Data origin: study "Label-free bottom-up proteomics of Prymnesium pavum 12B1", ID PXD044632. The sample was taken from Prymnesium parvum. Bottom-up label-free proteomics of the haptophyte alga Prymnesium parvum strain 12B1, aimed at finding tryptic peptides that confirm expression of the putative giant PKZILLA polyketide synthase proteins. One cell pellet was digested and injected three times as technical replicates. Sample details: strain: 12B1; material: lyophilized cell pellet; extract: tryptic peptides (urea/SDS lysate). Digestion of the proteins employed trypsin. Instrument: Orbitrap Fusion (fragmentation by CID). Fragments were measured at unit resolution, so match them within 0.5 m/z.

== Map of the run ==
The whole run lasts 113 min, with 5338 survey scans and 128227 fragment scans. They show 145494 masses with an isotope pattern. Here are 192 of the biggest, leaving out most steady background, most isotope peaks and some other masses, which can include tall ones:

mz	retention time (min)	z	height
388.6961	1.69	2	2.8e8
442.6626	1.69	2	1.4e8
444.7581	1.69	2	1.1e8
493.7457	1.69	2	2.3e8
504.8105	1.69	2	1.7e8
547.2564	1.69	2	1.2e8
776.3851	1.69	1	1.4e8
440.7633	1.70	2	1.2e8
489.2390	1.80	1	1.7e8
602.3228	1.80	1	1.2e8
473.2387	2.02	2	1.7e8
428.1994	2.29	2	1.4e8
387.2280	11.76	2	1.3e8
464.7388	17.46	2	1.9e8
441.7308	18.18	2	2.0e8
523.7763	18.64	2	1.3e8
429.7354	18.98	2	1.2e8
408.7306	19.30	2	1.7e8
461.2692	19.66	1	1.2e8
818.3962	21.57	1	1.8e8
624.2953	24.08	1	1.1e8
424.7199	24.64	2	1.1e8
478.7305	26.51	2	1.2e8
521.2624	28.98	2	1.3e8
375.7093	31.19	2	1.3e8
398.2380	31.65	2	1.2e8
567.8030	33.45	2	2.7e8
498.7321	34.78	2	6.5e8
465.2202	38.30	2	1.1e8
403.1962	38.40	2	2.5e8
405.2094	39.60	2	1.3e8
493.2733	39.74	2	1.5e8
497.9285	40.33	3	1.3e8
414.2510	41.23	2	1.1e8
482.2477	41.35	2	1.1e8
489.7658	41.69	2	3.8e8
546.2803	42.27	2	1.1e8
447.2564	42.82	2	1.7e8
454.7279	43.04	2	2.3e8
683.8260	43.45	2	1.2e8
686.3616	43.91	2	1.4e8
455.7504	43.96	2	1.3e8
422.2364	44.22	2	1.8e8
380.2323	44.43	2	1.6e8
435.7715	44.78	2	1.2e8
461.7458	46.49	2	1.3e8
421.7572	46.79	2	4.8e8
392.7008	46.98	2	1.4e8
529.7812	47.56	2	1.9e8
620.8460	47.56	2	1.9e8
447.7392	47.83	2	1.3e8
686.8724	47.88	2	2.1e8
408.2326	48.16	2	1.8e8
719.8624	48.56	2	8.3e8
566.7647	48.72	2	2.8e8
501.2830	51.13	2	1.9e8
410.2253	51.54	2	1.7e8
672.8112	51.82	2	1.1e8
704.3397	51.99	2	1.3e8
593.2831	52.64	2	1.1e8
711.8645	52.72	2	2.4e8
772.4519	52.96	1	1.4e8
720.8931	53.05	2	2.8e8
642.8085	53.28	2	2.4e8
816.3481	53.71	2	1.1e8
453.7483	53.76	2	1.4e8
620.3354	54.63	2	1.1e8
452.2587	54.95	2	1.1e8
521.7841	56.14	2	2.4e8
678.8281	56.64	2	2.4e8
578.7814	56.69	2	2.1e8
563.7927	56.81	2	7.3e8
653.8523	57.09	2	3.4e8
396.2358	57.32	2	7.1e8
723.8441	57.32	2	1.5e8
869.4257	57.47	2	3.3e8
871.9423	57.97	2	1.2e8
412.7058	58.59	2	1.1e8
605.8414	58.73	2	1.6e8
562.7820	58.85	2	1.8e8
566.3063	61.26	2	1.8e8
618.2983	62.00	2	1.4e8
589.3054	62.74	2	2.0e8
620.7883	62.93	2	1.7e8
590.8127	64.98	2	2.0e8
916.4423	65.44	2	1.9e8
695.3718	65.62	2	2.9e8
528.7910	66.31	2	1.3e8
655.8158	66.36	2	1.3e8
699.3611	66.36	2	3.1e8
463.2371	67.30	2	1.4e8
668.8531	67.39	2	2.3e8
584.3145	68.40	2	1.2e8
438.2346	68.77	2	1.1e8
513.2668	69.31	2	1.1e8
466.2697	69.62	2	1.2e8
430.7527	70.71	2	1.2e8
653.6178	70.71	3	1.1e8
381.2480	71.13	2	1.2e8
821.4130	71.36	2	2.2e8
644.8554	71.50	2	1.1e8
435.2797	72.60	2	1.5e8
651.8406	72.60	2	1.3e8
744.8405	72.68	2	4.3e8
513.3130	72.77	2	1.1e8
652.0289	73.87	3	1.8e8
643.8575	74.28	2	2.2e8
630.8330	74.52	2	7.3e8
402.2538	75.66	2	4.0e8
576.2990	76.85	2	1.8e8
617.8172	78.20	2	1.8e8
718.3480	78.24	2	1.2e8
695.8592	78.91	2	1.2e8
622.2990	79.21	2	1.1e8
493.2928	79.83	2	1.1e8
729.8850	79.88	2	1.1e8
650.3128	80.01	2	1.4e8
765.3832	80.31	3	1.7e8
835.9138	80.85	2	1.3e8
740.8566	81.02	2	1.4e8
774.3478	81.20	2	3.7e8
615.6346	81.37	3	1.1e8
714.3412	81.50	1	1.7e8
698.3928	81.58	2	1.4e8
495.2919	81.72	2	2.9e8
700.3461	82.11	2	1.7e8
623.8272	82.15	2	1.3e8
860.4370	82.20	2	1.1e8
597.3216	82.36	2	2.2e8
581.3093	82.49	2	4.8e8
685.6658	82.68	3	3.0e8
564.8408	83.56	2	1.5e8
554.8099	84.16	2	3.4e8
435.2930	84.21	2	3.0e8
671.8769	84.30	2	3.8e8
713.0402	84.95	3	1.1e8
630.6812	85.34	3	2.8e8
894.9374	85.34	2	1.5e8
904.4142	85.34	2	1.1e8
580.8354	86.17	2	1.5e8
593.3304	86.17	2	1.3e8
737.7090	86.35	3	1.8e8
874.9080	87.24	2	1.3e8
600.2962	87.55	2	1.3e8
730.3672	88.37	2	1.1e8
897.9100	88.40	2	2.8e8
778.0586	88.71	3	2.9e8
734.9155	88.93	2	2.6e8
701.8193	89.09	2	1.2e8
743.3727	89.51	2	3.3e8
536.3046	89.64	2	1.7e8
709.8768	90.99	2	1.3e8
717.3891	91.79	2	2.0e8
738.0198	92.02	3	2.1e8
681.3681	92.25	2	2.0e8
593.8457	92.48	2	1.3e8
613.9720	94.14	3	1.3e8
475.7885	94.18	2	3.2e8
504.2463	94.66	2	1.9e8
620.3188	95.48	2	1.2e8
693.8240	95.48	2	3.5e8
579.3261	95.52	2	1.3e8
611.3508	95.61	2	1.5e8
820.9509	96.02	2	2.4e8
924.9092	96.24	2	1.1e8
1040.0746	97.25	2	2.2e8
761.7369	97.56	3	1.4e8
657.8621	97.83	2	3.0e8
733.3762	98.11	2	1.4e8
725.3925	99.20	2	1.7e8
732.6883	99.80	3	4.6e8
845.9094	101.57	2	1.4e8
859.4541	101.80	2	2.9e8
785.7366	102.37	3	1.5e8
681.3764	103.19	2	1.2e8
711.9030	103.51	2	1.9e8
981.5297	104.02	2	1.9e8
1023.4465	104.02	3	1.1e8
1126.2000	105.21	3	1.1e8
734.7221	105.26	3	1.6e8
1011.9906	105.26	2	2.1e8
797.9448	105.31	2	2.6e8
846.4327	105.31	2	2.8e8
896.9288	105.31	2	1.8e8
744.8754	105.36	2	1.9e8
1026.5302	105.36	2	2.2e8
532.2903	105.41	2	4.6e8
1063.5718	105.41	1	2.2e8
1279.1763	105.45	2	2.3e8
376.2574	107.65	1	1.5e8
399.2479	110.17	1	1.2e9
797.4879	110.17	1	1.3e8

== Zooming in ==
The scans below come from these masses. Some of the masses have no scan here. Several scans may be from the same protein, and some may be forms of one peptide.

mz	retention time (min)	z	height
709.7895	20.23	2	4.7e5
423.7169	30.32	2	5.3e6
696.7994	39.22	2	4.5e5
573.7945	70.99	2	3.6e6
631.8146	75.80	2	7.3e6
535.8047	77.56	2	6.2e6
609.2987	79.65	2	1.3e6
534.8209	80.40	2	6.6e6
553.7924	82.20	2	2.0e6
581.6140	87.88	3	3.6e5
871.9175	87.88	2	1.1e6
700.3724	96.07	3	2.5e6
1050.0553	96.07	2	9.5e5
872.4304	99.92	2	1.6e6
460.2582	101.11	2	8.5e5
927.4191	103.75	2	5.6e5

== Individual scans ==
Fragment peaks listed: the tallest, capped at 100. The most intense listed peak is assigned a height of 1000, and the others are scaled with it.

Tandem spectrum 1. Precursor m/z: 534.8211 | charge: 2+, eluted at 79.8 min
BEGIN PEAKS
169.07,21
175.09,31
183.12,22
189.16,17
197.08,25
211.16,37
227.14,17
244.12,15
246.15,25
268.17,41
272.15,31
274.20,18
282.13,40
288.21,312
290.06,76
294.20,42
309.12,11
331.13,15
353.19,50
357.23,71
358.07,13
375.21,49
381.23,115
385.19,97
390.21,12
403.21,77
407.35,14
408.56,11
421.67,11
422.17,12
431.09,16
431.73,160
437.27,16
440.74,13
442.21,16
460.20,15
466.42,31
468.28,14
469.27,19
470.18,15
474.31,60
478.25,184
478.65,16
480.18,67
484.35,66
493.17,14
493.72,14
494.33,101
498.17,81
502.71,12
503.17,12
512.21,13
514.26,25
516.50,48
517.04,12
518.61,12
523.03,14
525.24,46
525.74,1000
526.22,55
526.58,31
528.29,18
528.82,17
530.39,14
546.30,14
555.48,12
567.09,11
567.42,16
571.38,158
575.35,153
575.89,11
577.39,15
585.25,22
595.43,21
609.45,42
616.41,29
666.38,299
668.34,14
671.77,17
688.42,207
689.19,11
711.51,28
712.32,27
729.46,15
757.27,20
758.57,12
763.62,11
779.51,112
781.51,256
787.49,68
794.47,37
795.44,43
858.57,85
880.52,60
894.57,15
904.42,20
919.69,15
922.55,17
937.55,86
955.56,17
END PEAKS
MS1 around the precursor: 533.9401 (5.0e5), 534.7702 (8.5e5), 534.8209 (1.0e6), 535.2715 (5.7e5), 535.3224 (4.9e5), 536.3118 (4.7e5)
Peptide call: LPAVITADLR - 99%
Source protein: Electron transfer flavoprotein subunit beta (AB1Y20_001528, A0AB34K805)
Peak identities: {"175.09": "y1", "288.21": "y2", "403.21": "y3", "474.31": "y4", "575.35": "y5", "688.42": "y6", "787.49": "y7", "858.57": "y8", "478.25": "y9++", "211.16": "b2", "282.13": "b3", "381.23": "b4", "494.33": "b5", "595.43": "b6", "666.38": "b7", "781.51": "b8", "385.19": "y3-H2O", "937.55": "y9-H2O", "183.12": "a2", "353.19": "a4", "525.74": "precursor-H2O++"}

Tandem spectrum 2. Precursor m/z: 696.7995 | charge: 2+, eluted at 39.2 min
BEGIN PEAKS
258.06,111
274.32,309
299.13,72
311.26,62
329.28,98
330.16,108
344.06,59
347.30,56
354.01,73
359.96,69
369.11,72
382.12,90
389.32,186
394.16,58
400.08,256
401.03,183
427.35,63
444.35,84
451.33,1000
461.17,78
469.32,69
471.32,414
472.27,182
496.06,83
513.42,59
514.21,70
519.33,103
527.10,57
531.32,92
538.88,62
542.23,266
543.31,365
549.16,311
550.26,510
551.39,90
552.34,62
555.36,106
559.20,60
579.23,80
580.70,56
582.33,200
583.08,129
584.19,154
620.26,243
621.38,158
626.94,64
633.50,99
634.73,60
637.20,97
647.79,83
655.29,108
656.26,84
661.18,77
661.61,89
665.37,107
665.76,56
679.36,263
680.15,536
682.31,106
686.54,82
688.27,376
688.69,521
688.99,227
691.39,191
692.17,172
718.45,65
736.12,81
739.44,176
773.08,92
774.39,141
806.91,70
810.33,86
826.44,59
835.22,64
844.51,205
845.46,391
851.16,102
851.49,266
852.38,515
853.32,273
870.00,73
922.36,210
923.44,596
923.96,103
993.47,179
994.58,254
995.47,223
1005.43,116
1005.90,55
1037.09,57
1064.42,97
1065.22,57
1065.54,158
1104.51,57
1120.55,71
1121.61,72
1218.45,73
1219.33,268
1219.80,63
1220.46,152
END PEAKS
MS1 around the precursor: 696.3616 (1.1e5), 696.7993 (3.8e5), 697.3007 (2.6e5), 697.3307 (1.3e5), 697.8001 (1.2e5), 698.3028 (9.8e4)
Peptide call: AADAAAAC(+57.02)AAC(+57.02)DVR - 99%
Source protein: Disintegrin domain-containing protein (AB1Y20_014363, A0AB34IGL3)
Peak identities: {"274.32": "y2", "389.32": "y3", "549.16": "y4", "620.26": "y5", "691.39": "y6", "851.49": "y7", "922.36": "y8", "993.47": "y9", "1064.42": "y10", "258.06": "b3", "329.28": "b4", "400.08": "b5", "471.32": "b6", "542.23": "b7", "844.51": "b10", "1218.45": "b13", "311.26": "b4-H2O", "382.12": "b5-H2O", "826.44": "b10-H2O", "514.21": "a7", "688.27": "precursor-H2O++", "688.69": "precursor-NH3++"}

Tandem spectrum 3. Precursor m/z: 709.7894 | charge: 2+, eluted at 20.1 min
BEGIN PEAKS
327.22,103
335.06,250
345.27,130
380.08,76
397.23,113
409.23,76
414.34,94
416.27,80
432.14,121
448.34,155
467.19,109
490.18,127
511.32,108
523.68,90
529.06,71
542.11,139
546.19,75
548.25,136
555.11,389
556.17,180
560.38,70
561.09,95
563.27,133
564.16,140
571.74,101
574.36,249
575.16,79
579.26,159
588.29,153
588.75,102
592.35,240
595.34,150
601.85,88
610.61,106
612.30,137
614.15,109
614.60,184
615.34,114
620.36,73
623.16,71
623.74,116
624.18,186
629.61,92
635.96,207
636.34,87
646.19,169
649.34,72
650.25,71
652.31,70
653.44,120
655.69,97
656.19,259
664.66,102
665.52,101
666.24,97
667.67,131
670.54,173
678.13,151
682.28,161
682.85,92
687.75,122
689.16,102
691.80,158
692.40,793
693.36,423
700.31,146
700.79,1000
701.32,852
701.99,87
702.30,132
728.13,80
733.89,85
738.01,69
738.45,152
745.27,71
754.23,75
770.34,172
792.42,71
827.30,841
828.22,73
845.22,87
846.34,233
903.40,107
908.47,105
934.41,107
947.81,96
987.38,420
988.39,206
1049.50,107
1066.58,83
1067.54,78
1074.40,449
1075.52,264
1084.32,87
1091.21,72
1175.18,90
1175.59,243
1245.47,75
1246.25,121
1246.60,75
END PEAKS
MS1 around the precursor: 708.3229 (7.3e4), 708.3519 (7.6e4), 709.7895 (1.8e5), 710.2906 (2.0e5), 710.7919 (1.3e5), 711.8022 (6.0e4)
Peptide call: TAATSC(+57.02)GGGTGYC(+57.02)R - 99%
Source protein: Disintegrin domain-containing protein (AB1Y20_014363, A0AB34IGL3)
Peak identities: {"335.06": "y2", "555.11": "y4", "656.19": "y5", "770.34": "y7", "827.30": "y8", "987.38": "y9", "1074.40": "y10", "1175.59": "y11", "1246.60": "y12", "345.27": "b4", "432.14": "b5", "592.35": "b6", "649.34": "b7", "1084.32": "b12", "327.22": "b4-H2O", "574.36": "b6-H2O", "745.27": "b9-H2O", "846.34": "b10-H2O", "903.40": "b11-H2O", "564.16": "a6", "414.34": "b5-H2O or y8++", "700.79": "precursor-H2O++", "556.17": "y4 isotope", "575.16": "b6-H2O isotope", "828.22": "y8 isotope", "988.39": "y9 isotope", "1075.52": "y10 isotope"}

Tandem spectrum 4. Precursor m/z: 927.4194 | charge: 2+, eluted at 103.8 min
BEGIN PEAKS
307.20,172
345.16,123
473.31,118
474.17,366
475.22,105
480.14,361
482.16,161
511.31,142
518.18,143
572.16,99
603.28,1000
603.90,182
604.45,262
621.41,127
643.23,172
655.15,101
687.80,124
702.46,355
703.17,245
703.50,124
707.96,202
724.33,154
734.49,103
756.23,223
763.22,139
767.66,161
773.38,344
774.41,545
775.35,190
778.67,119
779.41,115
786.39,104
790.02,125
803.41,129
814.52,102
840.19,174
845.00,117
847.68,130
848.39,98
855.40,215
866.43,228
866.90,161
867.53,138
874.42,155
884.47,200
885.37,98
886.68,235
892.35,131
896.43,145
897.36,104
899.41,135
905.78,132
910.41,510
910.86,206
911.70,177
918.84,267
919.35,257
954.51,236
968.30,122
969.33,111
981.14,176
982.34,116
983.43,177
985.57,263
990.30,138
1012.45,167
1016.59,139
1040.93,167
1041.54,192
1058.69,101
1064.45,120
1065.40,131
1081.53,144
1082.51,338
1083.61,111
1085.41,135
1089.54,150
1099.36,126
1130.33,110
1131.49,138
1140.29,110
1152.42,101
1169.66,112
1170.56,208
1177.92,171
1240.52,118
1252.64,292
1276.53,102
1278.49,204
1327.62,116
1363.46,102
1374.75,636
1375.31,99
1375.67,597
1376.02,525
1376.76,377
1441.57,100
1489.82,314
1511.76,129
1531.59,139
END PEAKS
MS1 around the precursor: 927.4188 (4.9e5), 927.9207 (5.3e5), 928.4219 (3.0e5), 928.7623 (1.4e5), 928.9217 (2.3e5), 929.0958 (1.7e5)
Peptide call: M(+15.99)SMNPFDEIAVEEAVR - 80% or MSM(+15.99)NPFDEIAVEEAVR - 15%
Source protein: Electron transfer flavoprotein subunit beta (AB1Y20_001528, A0AB34K805)
Peak identities for the first candidate: {"345.16": "y3", "474.17": "y4", "603.28": "y5", "702.46": "y6", "773.38": "y7", "886.68": "y8", "1374.75": "y12", "480.14": "b4", "724.33": "b6", "968.30": "b8", "1081.53": "b9", "1152.42": "b10", "1064.45": "b9-NH3", "1363.46": "b12-NH3", "475.22": "y4 isotope"}

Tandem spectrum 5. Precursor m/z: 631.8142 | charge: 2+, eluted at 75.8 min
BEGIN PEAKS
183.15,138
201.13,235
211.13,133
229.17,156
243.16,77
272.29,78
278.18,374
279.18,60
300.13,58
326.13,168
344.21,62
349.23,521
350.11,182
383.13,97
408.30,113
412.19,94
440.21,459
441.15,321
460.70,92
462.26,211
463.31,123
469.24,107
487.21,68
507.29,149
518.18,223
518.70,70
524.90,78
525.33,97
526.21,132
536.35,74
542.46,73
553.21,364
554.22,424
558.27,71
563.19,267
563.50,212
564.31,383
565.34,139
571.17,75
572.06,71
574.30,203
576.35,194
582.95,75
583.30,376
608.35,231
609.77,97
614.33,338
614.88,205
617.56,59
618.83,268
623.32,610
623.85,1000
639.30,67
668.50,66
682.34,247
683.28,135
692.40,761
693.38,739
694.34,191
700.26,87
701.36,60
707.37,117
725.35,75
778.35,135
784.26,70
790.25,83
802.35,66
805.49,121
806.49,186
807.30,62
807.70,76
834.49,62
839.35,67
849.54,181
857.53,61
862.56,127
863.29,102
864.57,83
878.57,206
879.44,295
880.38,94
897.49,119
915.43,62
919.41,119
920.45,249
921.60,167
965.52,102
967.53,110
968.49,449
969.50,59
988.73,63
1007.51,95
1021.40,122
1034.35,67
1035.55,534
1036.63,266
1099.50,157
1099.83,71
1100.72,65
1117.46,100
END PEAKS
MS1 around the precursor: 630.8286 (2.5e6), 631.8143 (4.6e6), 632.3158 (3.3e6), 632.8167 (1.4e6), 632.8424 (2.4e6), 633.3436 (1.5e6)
Peptide call: EVDGGLETLAMK - 99%
Source protein: Electron transfer flavoprotein subunit beta (AB1Y20_001528, A0AB34K805)
Peak identities: {"278.18": "y2", "349.23": "y3", "462.26": "y4", "692.40": "y6", "805.49": "y7", "862.56": "y8", "919.41": "y9", "229.17": "b2", "344.21": "b3", "571.17": "b6", "700.26": "b7", "211.13": "b2-H2O", "326.13": "b3-H2O", "383.13": "b4-H2O", "440.21": "b5-H2O", "682.34": "b7-H2O", "967.53": "b10-H2O", "201.13": "a2", "350.11": "y3 isotope", "683.28": "b7-H2O isotope"}

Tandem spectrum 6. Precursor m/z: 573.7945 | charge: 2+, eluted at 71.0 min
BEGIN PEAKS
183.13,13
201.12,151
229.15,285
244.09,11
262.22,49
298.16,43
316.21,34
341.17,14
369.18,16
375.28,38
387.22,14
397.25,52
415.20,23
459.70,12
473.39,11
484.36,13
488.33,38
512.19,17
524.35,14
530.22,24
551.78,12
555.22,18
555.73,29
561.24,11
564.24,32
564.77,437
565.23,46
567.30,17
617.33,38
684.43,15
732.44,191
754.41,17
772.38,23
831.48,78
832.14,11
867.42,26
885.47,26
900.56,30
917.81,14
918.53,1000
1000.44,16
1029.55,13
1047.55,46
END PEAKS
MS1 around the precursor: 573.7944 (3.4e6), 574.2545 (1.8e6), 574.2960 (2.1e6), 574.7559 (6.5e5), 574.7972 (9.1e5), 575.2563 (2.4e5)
Peptide call: VESVDELIDK - 99%
Source protein: Electron transfer flavoprotein subunit beta (AB1Y20_001528, A0AB34K805)
Peak identities: {"262.22": "y2", "375.28": "y3", "488.33": "y4", "617.33": "y5", "732.44": "y6", "831.48": "y7", "918.53": "y8", "1047.55": "y9", "229.15": "b2", "316.21": "b3", "415.20": "b4", "530.22": "b5", "772.38": "b7", "885.47": "b8", "900.56": "y8-H2O", "298.16": "b3-H2O", "397.25": "b4-H2O", "754.41": "b7-H2O", "867.42": "b8-H2O", "201.12": "a2", "564.77": "precursor-H2O++"}

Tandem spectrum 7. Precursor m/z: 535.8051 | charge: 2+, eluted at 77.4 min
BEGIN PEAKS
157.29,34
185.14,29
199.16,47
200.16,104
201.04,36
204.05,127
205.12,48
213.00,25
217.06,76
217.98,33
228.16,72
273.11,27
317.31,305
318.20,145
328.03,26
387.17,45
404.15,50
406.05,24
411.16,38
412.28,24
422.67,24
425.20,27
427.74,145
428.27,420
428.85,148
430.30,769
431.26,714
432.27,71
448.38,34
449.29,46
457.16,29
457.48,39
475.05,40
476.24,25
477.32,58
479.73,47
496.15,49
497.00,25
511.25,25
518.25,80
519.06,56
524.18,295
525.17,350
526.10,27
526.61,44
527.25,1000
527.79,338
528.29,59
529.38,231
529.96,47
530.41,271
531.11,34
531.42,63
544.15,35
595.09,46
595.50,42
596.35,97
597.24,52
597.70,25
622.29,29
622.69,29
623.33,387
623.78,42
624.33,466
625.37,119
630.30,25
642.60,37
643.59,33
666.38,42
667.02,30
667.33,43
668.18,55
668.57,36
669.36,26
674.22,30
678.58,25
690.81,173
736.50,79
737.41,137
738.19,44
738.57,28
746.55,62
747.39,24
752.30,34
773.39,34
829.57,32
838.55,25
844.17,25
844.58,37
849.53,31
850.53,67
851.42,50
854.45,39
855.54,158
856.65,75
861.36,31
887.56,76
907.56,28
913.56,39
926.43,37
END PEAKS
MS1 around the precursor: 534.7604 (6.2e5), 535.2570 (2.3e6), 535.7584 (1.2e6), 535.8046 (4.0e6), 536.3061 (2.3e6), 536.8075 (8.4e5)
Peptide call: ESPDLVILGK - 99%
Source protein: Electron transfer flavoprotein subunit beta (AB1Y20_001528, A0AB34K805)
Peak identities: {"204.05": "y2", "317.31": "y3", "430.30": "y4", "529.38": "y5", "854.45": "y8", "428.27": "y8++", "217.06": "b2", "199.16": "b2-H2O", "411.16": "b4-H2O", "524.18": "b5-H2O", "623.33": "b6-H2O", "737.41": "b7-NH3", "849.53": "b8-H2O", "527.25": "precursor-H2O++", "527.79": "precursor-NH3++"}

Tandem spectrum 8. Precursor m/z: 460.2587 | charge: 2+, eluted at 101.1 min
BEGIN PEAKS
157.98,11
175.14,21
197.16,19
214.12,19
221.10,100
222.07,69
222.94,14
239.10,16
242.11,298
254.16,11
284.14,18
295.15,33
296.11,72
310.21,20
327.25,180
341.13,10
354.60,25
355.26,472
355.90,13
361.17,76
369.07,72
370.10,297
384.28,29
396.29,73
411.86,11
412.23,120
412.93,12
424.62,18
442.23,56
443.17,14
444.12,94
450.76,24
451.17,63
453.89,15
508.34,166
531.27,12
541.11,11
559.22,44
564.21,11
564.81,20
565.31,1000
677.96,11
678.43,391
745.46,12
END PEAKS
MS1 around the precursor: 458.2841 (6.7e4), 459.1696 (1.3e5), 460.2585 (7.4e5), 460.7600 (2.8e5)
Peptide call: AGILGFWR - 99%
Source protein: Uncharacterized protein (AB1Y20_014989, A0AB34JZE3)
Peak identities: {"175.14": "y1", "361.17": "y2", "508.34": "y3", "565.31": "y4", "678.43": "y5", "396.29": "y6++", "242.11": "b3", "355.26": "b4", "412.23": "b5", "559.22": "b6", "327.25": "a4", "384.28": "a5", "451.17": "precursor-H2O++"}

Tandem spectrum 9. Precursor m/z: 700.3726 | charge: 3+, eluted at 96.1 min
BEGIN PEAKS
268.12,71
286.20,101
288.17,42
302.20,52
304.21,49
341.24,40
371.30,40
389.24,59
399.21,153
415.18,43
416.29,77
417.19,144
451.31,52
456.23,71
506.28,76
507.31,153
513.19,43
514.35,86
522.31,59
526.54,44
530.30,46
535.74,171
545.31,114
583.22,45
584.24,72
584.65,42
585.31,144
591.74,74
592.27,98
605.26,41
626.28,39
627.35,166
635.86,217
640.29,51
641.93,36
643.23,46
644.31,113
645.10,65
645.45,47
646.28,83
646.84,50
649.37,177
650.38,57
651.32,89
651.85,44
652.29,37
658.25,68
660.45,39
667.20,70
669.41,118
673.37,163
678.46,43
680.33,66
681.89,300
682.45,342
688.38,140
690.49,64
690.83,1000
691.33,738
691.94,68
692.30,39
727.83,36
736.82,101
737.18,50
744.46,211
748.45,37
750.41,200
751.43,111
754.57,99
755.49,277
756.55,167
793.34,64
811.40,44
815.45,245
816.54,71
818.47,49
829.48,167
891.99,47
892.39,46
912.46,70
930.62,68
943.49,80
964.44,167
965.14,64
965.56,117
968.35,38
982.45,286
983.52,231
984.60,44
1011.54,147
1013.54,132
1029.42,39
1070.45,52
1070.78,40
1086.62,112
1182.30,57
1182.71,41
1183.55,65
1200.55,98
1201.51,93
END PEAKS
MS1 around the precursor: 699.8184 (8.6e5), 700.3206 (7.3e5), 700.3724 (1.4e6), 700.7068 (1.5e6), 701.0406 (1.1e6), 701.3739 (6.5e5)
Peptide call: VATEIIAMTVGPTAAQEQLR - 99%
Source protein: Electron transfer flavoprotein subunit beta (AB1Y20_001528, A0AB34K805)
Peak identities: {"288.17": "y2", "416.29": "y3", "545.31": "y4", "673.37": "y5", "744.46": "y6", "815.45": "y7", "1013.54": "y9", "507.31": "y9++", "535.74": "y10++", "585.31": "y11++", "635.86": "y12++", "736.82": "y14++", "965.14": "y18++", "514.35": "b5", "627.35": "b6", "829.48": "b8", "930.62": "b9", "1086.62": "b11", "1183.55": "b12", "592.27": "b12++", "399.21": "y3-NH3", "811.40": "b8-H2O", "912.46": "b9-H2O", "1011.54": "b10-H2O", "669.41": "b14-H2O++", "816.54": "y7 isotope"}

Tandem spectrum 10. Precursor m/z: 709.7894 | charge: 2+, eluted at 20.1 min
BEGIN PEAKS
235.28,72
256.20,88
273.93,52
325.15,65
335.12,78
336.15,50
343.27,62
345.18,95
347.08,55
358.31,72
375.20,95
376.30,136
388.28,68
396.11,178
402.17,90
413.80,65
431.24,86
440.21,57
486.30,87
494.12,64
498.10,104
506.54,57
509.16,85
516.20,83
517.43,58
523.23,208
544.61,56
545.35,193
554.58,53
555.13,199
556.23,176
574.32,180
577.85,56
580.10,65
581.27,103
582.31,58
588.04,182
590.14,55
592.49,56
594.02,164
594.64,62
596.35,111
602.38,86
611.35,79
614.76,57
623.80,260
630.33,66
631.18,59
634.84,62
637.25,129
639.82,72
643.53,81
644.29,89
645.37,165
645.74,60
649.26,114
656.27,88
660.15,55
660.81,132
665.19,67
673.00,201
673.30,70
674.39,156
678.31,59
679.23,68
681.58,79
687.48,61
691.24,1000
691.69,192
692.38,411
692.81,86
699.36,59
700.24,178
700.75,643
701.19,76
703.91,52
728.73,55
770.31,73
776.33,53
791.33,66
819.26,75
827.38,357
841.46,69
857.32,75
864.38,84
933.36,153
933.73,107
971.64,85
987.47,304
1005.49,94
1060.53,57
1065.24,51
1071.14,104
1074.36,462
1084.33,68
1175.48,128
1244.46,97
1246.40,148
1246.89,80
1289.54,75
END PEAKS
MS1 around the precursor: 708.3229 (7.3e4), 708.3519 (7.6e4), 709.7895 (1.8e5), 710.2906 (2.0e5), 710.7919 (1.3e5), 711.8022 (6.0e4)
The same precursor as scan 3 and at about the same time. Recurring here: that scan's y4, y5, y7, y8, y9, y10, y11 and y12.
Peptide call: TAATSC(+57.02)GGGTGYC(+57.02)R - 99%
Source protein: Disintegrin domain-containing protein (AB1Y20_014363, A0AB34IGL3)
Peak identities: {"335.12": "y2", "498.10": "y3", "555.13": "y4", "656.27": "y5", "770.31": "y7", "827.38": "y8", "987.47": "y9", "1074.36": "y10", "1175.48": "y11", "1246.40": "y12", "623.80": "y12++", "345.18": "b4", "649.26": "b7", "864.38": "b10", "1084.33": "b12", "1244.46": "b13", "574.32": "b6-H2O", "700.75": "precursor-H2O++"}

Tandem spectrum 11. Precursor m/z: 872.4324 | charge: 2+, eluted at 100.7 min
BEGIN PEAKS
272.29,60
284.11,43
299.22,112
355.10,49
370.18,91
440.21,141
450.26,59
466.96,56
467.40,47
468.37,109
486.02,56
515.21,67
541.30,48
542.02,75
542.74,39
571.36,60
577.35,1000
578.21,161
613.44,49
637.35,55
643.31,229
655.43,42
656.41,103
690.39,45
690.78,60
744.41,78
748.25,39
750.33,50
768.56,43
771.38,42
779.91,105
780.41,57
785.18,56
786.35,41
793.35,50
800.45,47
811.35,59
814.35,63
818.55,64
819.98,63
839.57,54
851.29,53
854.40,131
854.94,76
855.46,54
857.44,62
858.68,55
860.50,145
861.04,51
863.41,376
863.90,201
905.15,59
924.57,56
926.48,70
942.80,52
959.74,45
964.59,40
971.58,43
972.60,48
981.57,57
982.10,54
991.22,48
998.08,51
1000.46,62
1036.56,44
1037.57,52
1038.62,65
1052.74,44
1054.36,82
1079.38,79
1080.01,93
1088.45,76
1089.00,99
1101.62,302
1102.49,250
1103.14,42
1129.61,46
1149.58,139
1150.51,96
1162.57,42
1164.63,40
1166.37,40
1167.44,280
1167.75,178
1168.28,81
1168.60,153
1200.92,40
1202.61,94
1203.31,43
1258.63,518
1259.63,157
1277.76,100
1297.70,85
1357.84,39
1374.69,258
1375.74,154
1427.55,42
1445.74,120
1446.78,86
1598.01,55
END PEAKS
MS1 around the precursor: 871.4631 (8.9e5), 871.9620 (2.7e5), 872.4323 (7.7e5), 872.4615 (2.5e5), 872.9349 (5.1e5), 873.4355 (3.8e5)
Peptide call: NALAGDTPADQIPFWK - 98%
Source protein: Uncharacterized protein (AB1Y20_014989, A0AB34JZE3)
Peak identities: {"577.35": "y4", "690.39": "y5", "818.55": "y6", "1101.62": "y9", "1202.61": "y10", "1374.69": "y12", "1445.74": "y13", "779.91": "y14++", "299.22": "b3", "370.18": "b4", "643.31": "b7", "811.35": "b9", "926.48": "b10", "1054.36": "b11", "800.45": "y6-H2O", "793.35": "b9-H2O", "1036.56": "b11-H2O", "1037.57": "b11-NH3", "1149.58": "b12-H2O", "863.41": "precursor-H2O++", "578.21": "y4 isotope", "1102.49": "y9 isotope", "1150.51": "b12-H2O isotope", "1375.74": "y12 isotope", "1446.78": "y13 isotope"}

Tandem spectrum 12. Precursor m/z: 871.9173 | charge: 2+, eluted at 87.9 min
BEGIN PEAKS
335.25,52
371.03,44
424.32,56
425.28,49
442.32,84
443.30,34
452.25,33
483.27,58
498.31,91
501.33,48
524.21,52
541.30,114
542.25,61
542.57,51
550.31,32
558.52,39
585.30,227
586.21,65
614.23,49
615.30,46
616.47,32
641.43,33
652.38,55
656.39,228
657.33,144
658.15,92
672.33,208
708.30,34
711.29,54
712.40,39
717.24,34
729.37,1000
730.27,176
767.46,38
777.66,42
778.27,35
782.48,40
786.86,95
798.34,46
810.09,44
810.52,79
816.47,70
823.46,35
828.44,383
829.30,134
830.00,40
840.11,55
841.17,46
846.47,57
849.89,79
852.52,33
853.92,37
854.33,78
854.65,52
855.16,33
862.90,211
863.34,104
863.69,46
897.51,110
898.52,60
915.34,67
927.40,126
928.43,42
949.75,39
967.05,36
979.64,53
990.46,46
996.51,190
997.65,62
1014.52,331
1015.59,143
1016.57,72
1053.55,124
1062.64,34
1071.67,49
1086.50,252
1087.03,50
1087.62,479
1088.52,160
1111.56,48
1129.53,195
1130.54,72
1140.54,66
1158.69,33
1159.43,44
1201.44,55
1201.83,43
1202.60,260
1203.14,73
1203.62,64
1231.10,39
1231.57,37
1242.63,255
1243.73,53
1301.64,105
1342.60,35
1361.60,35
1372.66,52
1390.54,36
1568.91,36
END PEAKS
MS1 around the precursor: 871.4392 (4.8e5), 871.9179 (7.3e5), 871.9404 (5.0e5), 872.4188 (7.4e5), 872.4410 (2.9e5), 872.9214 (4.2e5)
Peptide call: AVGSSVLDSVVGSSYC(+57.02)R - 99%
Source protein: Uncharacterized protein (AB1Y20_004185, A0AB34J609)
Peak identities: {"335.25": "y2", "498.31": "y3", "585.30": "y4", "672.33": "y5", "729.37": "y6", "828.44": "y7", "927.40": "y8", "1014.52": "y9", "1129.53": "y10", "1242.63": "y11", "786.86": "y15++", "501.33": "b6", "816.47": "b9", "1071.67": "b12", "1158.69": "b13", "1568.91": "b16", "1111.56": "y10-H2O", "483.27": "b6-H2O", "897.51": "b10-H2O", "1053.55": "b12-H2O", "1140.54": "b13-H2O", "996.51": "y9-H2O or b11-H2O", "862.90": "precursor-H2O++", "586.21": "y4 isotope", "730.27": "y6 isotope", "829.30": "y7 isotope", "898.52": "b10-H2O isotope", "928.43": "y8 isotope", "1015.59": "y9 isotope", "1130.54": "y10 isotope", "1243.73": "y11 isotope"}

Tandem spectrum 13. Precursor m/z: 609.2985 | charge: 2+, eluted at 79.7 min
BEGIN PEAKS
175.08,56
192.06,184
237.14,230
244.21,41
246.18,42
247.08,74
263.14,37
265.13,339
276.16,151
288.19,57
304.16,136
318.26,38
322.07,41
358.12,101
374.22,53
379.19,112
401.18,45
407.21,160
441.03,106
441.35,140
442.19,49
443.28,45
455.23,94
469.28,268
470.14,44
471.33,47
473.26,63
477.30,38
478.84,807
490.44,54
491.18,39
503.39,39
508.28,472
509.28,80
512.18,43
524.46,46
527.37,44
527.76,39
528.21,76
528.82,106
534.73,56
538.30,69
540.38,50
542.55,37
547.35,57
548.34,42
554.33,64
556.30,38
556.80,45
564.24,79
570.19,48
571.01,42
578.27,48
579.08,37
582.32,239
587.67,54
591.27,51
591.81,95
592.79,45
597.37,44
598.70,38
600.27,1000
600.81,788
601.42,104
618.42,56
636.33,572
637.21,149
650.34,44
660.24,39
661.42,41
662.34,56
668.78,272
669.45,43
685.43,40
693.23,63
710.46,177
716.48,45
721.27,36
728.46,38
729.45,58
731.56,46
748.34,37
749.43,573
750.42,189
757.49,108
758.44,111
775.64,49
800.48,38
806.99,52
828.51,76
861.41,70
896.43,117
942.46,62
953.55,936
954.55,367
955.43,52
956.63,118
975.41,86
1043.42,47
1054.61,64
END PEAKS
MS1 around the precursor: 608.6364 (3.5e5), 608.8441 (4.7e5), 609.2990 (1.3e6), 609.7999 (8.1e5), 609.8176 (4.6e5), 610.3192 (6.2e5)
Peptide call: YTGFLQTMTR - 99%
Source protein: Uncharacterized protein (AB1Y20_014989, A0AB34JZE3)
Peak identities: {"175.08": "y1", "276.16": "y2", "407.21": "y3", "508.28": "y4", "636.33": "y5", "749.43": "y6", "896.43": "y7", "953.55": "y8", "1054.61": "y9", "265.13": "b2", "322.07": "b3", "469.28": "b4", "582.32": "b5", "710.46": "b6", "942.46": "b8", "1043.42": "b9", "247.08": "b2-H2O", "304.16": "b3-H2O", "564.24": "b5-H2O", "237.14": "a2", "554.33": "a5", "600.27": "precursor-H2O++", "470.14": "b4 isotope", "509.28": "y4 isotope", "637.21": "y5 isotope", "750.42": "y6 isotope", "954.55": "y8 isotope"}

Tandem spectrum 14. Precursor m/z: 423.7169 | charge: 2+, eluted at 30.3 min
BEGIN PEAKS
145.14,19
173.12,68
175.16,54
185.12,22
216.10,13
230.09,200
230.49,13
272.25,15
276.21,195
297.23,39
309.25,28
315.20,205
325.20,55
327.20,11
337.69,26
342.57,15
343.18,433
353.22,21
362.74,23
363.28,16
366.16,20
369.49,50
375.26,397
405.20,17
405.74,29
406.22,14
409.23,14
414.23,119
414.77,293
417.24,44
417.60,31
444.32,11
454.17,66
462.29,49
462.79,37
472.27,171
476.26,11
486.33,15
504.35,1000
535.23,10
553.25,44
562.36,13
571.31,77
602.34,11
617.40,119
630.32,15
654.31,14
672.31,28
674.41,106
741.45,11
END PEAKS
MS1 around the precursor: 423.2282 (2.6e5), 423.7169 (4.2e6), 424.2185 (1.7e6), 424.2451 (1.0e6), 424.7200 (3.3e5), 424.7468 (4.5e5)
Peptide call: DGGLEVTR - 99%
Source protein: Electron transfer flavoprotein subunit beta (AB1Y20_001528, A0AB34K805)
Peak identities: {"175.16": "y1", "276.21": "y2", "375.26": "y3", "504.35": "y4", "617.40": "y5", "309.25": "y5++", "674.41": "y6", "337.69": "y6++", "173.12": "b2", "230.09": "b3", "343.18": "b4", "472.27": "b5", "571.31": "b6", "672.31": "b7", "325.20": "b4-H2O", "454.17": "b5-H2O", "553.25": "b6-H2O", "315.20": "a4", "414.77": "precursor-H2O++"}

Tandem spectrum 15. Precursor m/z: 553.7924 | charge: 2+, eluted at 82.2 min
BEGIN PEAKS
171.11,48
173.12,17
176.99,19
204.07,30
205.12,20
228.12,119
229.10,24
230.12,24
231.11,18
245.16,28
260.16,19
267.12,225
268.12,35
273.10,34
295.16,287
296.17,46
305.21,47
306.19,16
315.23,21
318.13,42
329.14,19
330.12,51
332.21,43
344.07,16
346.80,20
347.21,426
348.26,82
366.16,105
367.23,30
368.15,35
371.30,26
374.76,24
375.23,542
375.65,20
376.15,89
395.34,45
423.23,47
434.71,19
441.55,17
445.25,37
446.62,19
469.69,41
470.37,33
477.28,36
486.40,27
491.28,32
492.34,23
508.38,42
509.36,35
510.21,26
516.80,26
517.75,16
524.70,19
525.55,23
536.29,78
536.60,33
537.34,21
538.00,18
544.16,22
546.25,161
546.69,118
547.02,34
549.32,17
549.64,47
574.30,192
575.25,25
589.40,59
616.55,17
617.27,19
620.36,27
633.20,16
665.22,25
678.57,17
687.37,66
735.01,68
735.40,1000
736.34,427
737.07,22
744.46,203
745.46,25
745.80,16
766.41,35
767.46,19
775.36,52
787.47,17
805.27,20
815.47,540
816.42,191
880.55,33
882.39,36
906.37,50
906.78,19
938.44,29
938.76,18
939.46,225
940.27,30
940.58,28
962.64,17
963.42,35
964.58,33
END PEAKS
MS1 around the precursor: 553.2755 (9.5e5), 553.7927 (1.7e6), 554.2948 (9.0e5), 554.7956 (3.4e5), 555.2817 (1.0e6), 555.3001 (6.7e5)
Peptide call: unidentified

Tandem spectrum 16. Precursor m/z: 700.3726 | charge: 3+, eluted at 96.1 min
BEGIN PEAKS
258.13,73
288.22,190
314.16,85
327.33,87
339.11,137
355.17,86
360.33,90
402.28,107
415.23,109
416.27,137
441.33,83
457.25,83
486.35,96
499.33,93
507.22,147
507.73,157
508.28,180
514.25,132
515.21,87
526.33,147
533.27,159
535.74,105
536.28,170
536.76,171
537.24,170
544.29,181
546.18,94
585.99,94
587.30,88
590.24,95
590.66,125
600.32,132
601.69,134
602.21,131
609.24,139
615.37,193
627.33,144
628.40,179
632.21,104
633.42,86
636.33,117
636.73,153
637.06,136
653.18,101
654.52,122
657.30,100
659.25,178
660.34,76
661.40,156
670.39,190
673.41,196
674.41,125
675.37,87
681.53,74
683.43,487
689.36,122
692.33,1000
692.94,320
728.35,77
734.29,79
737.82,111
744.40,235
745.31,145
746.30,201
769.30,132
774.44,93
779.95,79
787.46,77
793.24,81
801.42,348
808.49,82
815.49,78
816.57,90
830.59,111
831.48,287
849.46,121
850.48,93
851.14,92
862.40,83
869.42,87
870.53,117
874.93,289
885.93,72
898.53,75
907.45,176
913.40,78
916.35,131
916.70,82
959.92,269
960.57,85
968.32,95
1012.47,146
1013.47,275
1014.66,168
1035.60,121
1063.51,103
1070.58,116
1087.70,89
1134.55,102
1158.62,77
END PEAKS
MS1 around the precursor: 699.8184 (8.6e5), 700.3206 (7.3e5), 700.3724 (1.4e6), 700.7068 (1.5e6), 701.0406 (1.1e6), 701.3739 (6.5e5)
The same precursor as scan 9 and at about the same time. Recurring here: that scan's b6, y2, y3, y5, y6, y7, y9 and y10++.
Peptide call: VATEIIAMTVGPTAAQEQLR - 99%
Source protein: Electron transfer flavoprotein subunit beta (AB1Y20_001528, A0AB34K805)
Peak identities: {"288.22": "y2", "416.27": "y3", "673.41": "y5", "744.40": "y6", "815.49": "y7", "916.35": "y8", "1013.47": "y9", "1070.58": "y10", "535.74": "y10++", "514.25": "b5", "627.33": "b6", "898.53": "y8-H2O", "692.33": "y13-H2O++", "801.42": "a8", "745.31": "y6 isotope", "1014.66": "y9 isotope"}

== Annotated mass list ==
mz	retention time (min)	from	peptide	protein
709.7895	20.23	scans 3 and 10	TAATSC(+57.02)GGGTGYC(+57.02)R	Disintegrin domain-containing protein (A0AB34IGL3)
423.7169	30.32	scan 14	DGGLEVTR	Electron transfer flavoprotein subunit beta (A0AB34K805)
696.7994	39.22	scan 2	AADAAAAC(+57.02)AAC(+57.02)DVR	Disintegrin domain-containing protein (A0AB34IGL3)
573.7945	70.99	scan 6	VESVDELIDK	Electron transfer flavoprotein subunit beta (A0AB34K805)
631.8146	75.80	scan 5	EVDGGLETLAMK	Electron transfer flavoprotein subunit beta (A0AB34K805)
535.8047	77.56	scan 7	ESPDLVILGK	Electron transfer flavoprotein subunit beta (A0AB34K805)
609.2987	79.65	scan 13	YTGFLQTMTR	Uncharacterized protein (A0AB34JZE3)
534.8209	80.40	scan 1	LPAVITADLR	Electron transfer flavoprotein subunit beta (A0AB34K805)
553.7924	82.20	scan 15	no label	-
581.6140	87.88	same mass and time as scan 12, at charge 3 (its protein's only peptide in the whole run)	AVGSSVLDSVVGSSYC(+57.02)R	Uncharacterized protein (A0AB34J609) (rests on one peptide)
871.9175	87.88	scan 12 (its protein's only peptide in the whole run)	AVGSSVLDSVVGSSYC(+57.02)R	Uncharacterized protein (A0AB34J609) (rests on one peptide)
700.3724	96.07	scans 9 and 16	VATEIIAMTVGPTAAQEQLR	Electron transfer flavoprotein subunit beta (A0AB34K805)
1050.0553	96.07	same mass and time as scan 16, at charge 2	VATEIIAMTVGPTAAQEQLR	Electron transfer flavoprotein subunit beta (A0AB34K805)
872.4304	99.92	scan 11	NALAGDTPADQIPFWK	Uncharacterized protein (A0AB34JZE3)
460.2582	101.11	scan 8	AGILGFWR	Uncharacterized protein (A0AB34JZE3)
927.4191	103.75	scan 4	M(+15.99)SMNPFDEIAVEEAVR (site uncertain)	Electron transfer flavoprotein subunit beta (A0AB34K805)

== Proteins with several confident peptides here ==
- Scans 1, 4, 5, 6, 7, 9, 14 and 16: 7 peptides of Electron transfer flavoprotein subunit beta (AB1Y20_001528, A0AB34K805). These scans cover residues 51-66, 72-91, 126-135, 168-197 and 250-259 of its 268 residues.
- Scans 2, 3 and 10: 2 peptides of Disintegrin domain-containing protein (AB1Y20_014363, A0AB34IGL3). These scans cover residues 373-386 and 715-728 of its 1692 residues.
- Scans 8, 11 and 13: 3 peptides of Uncharacterized protein (AB1Y20_014989, A0AB34JZE3). These scans cover residues 47-56, 93-108 and 156-163 of its 294 residues.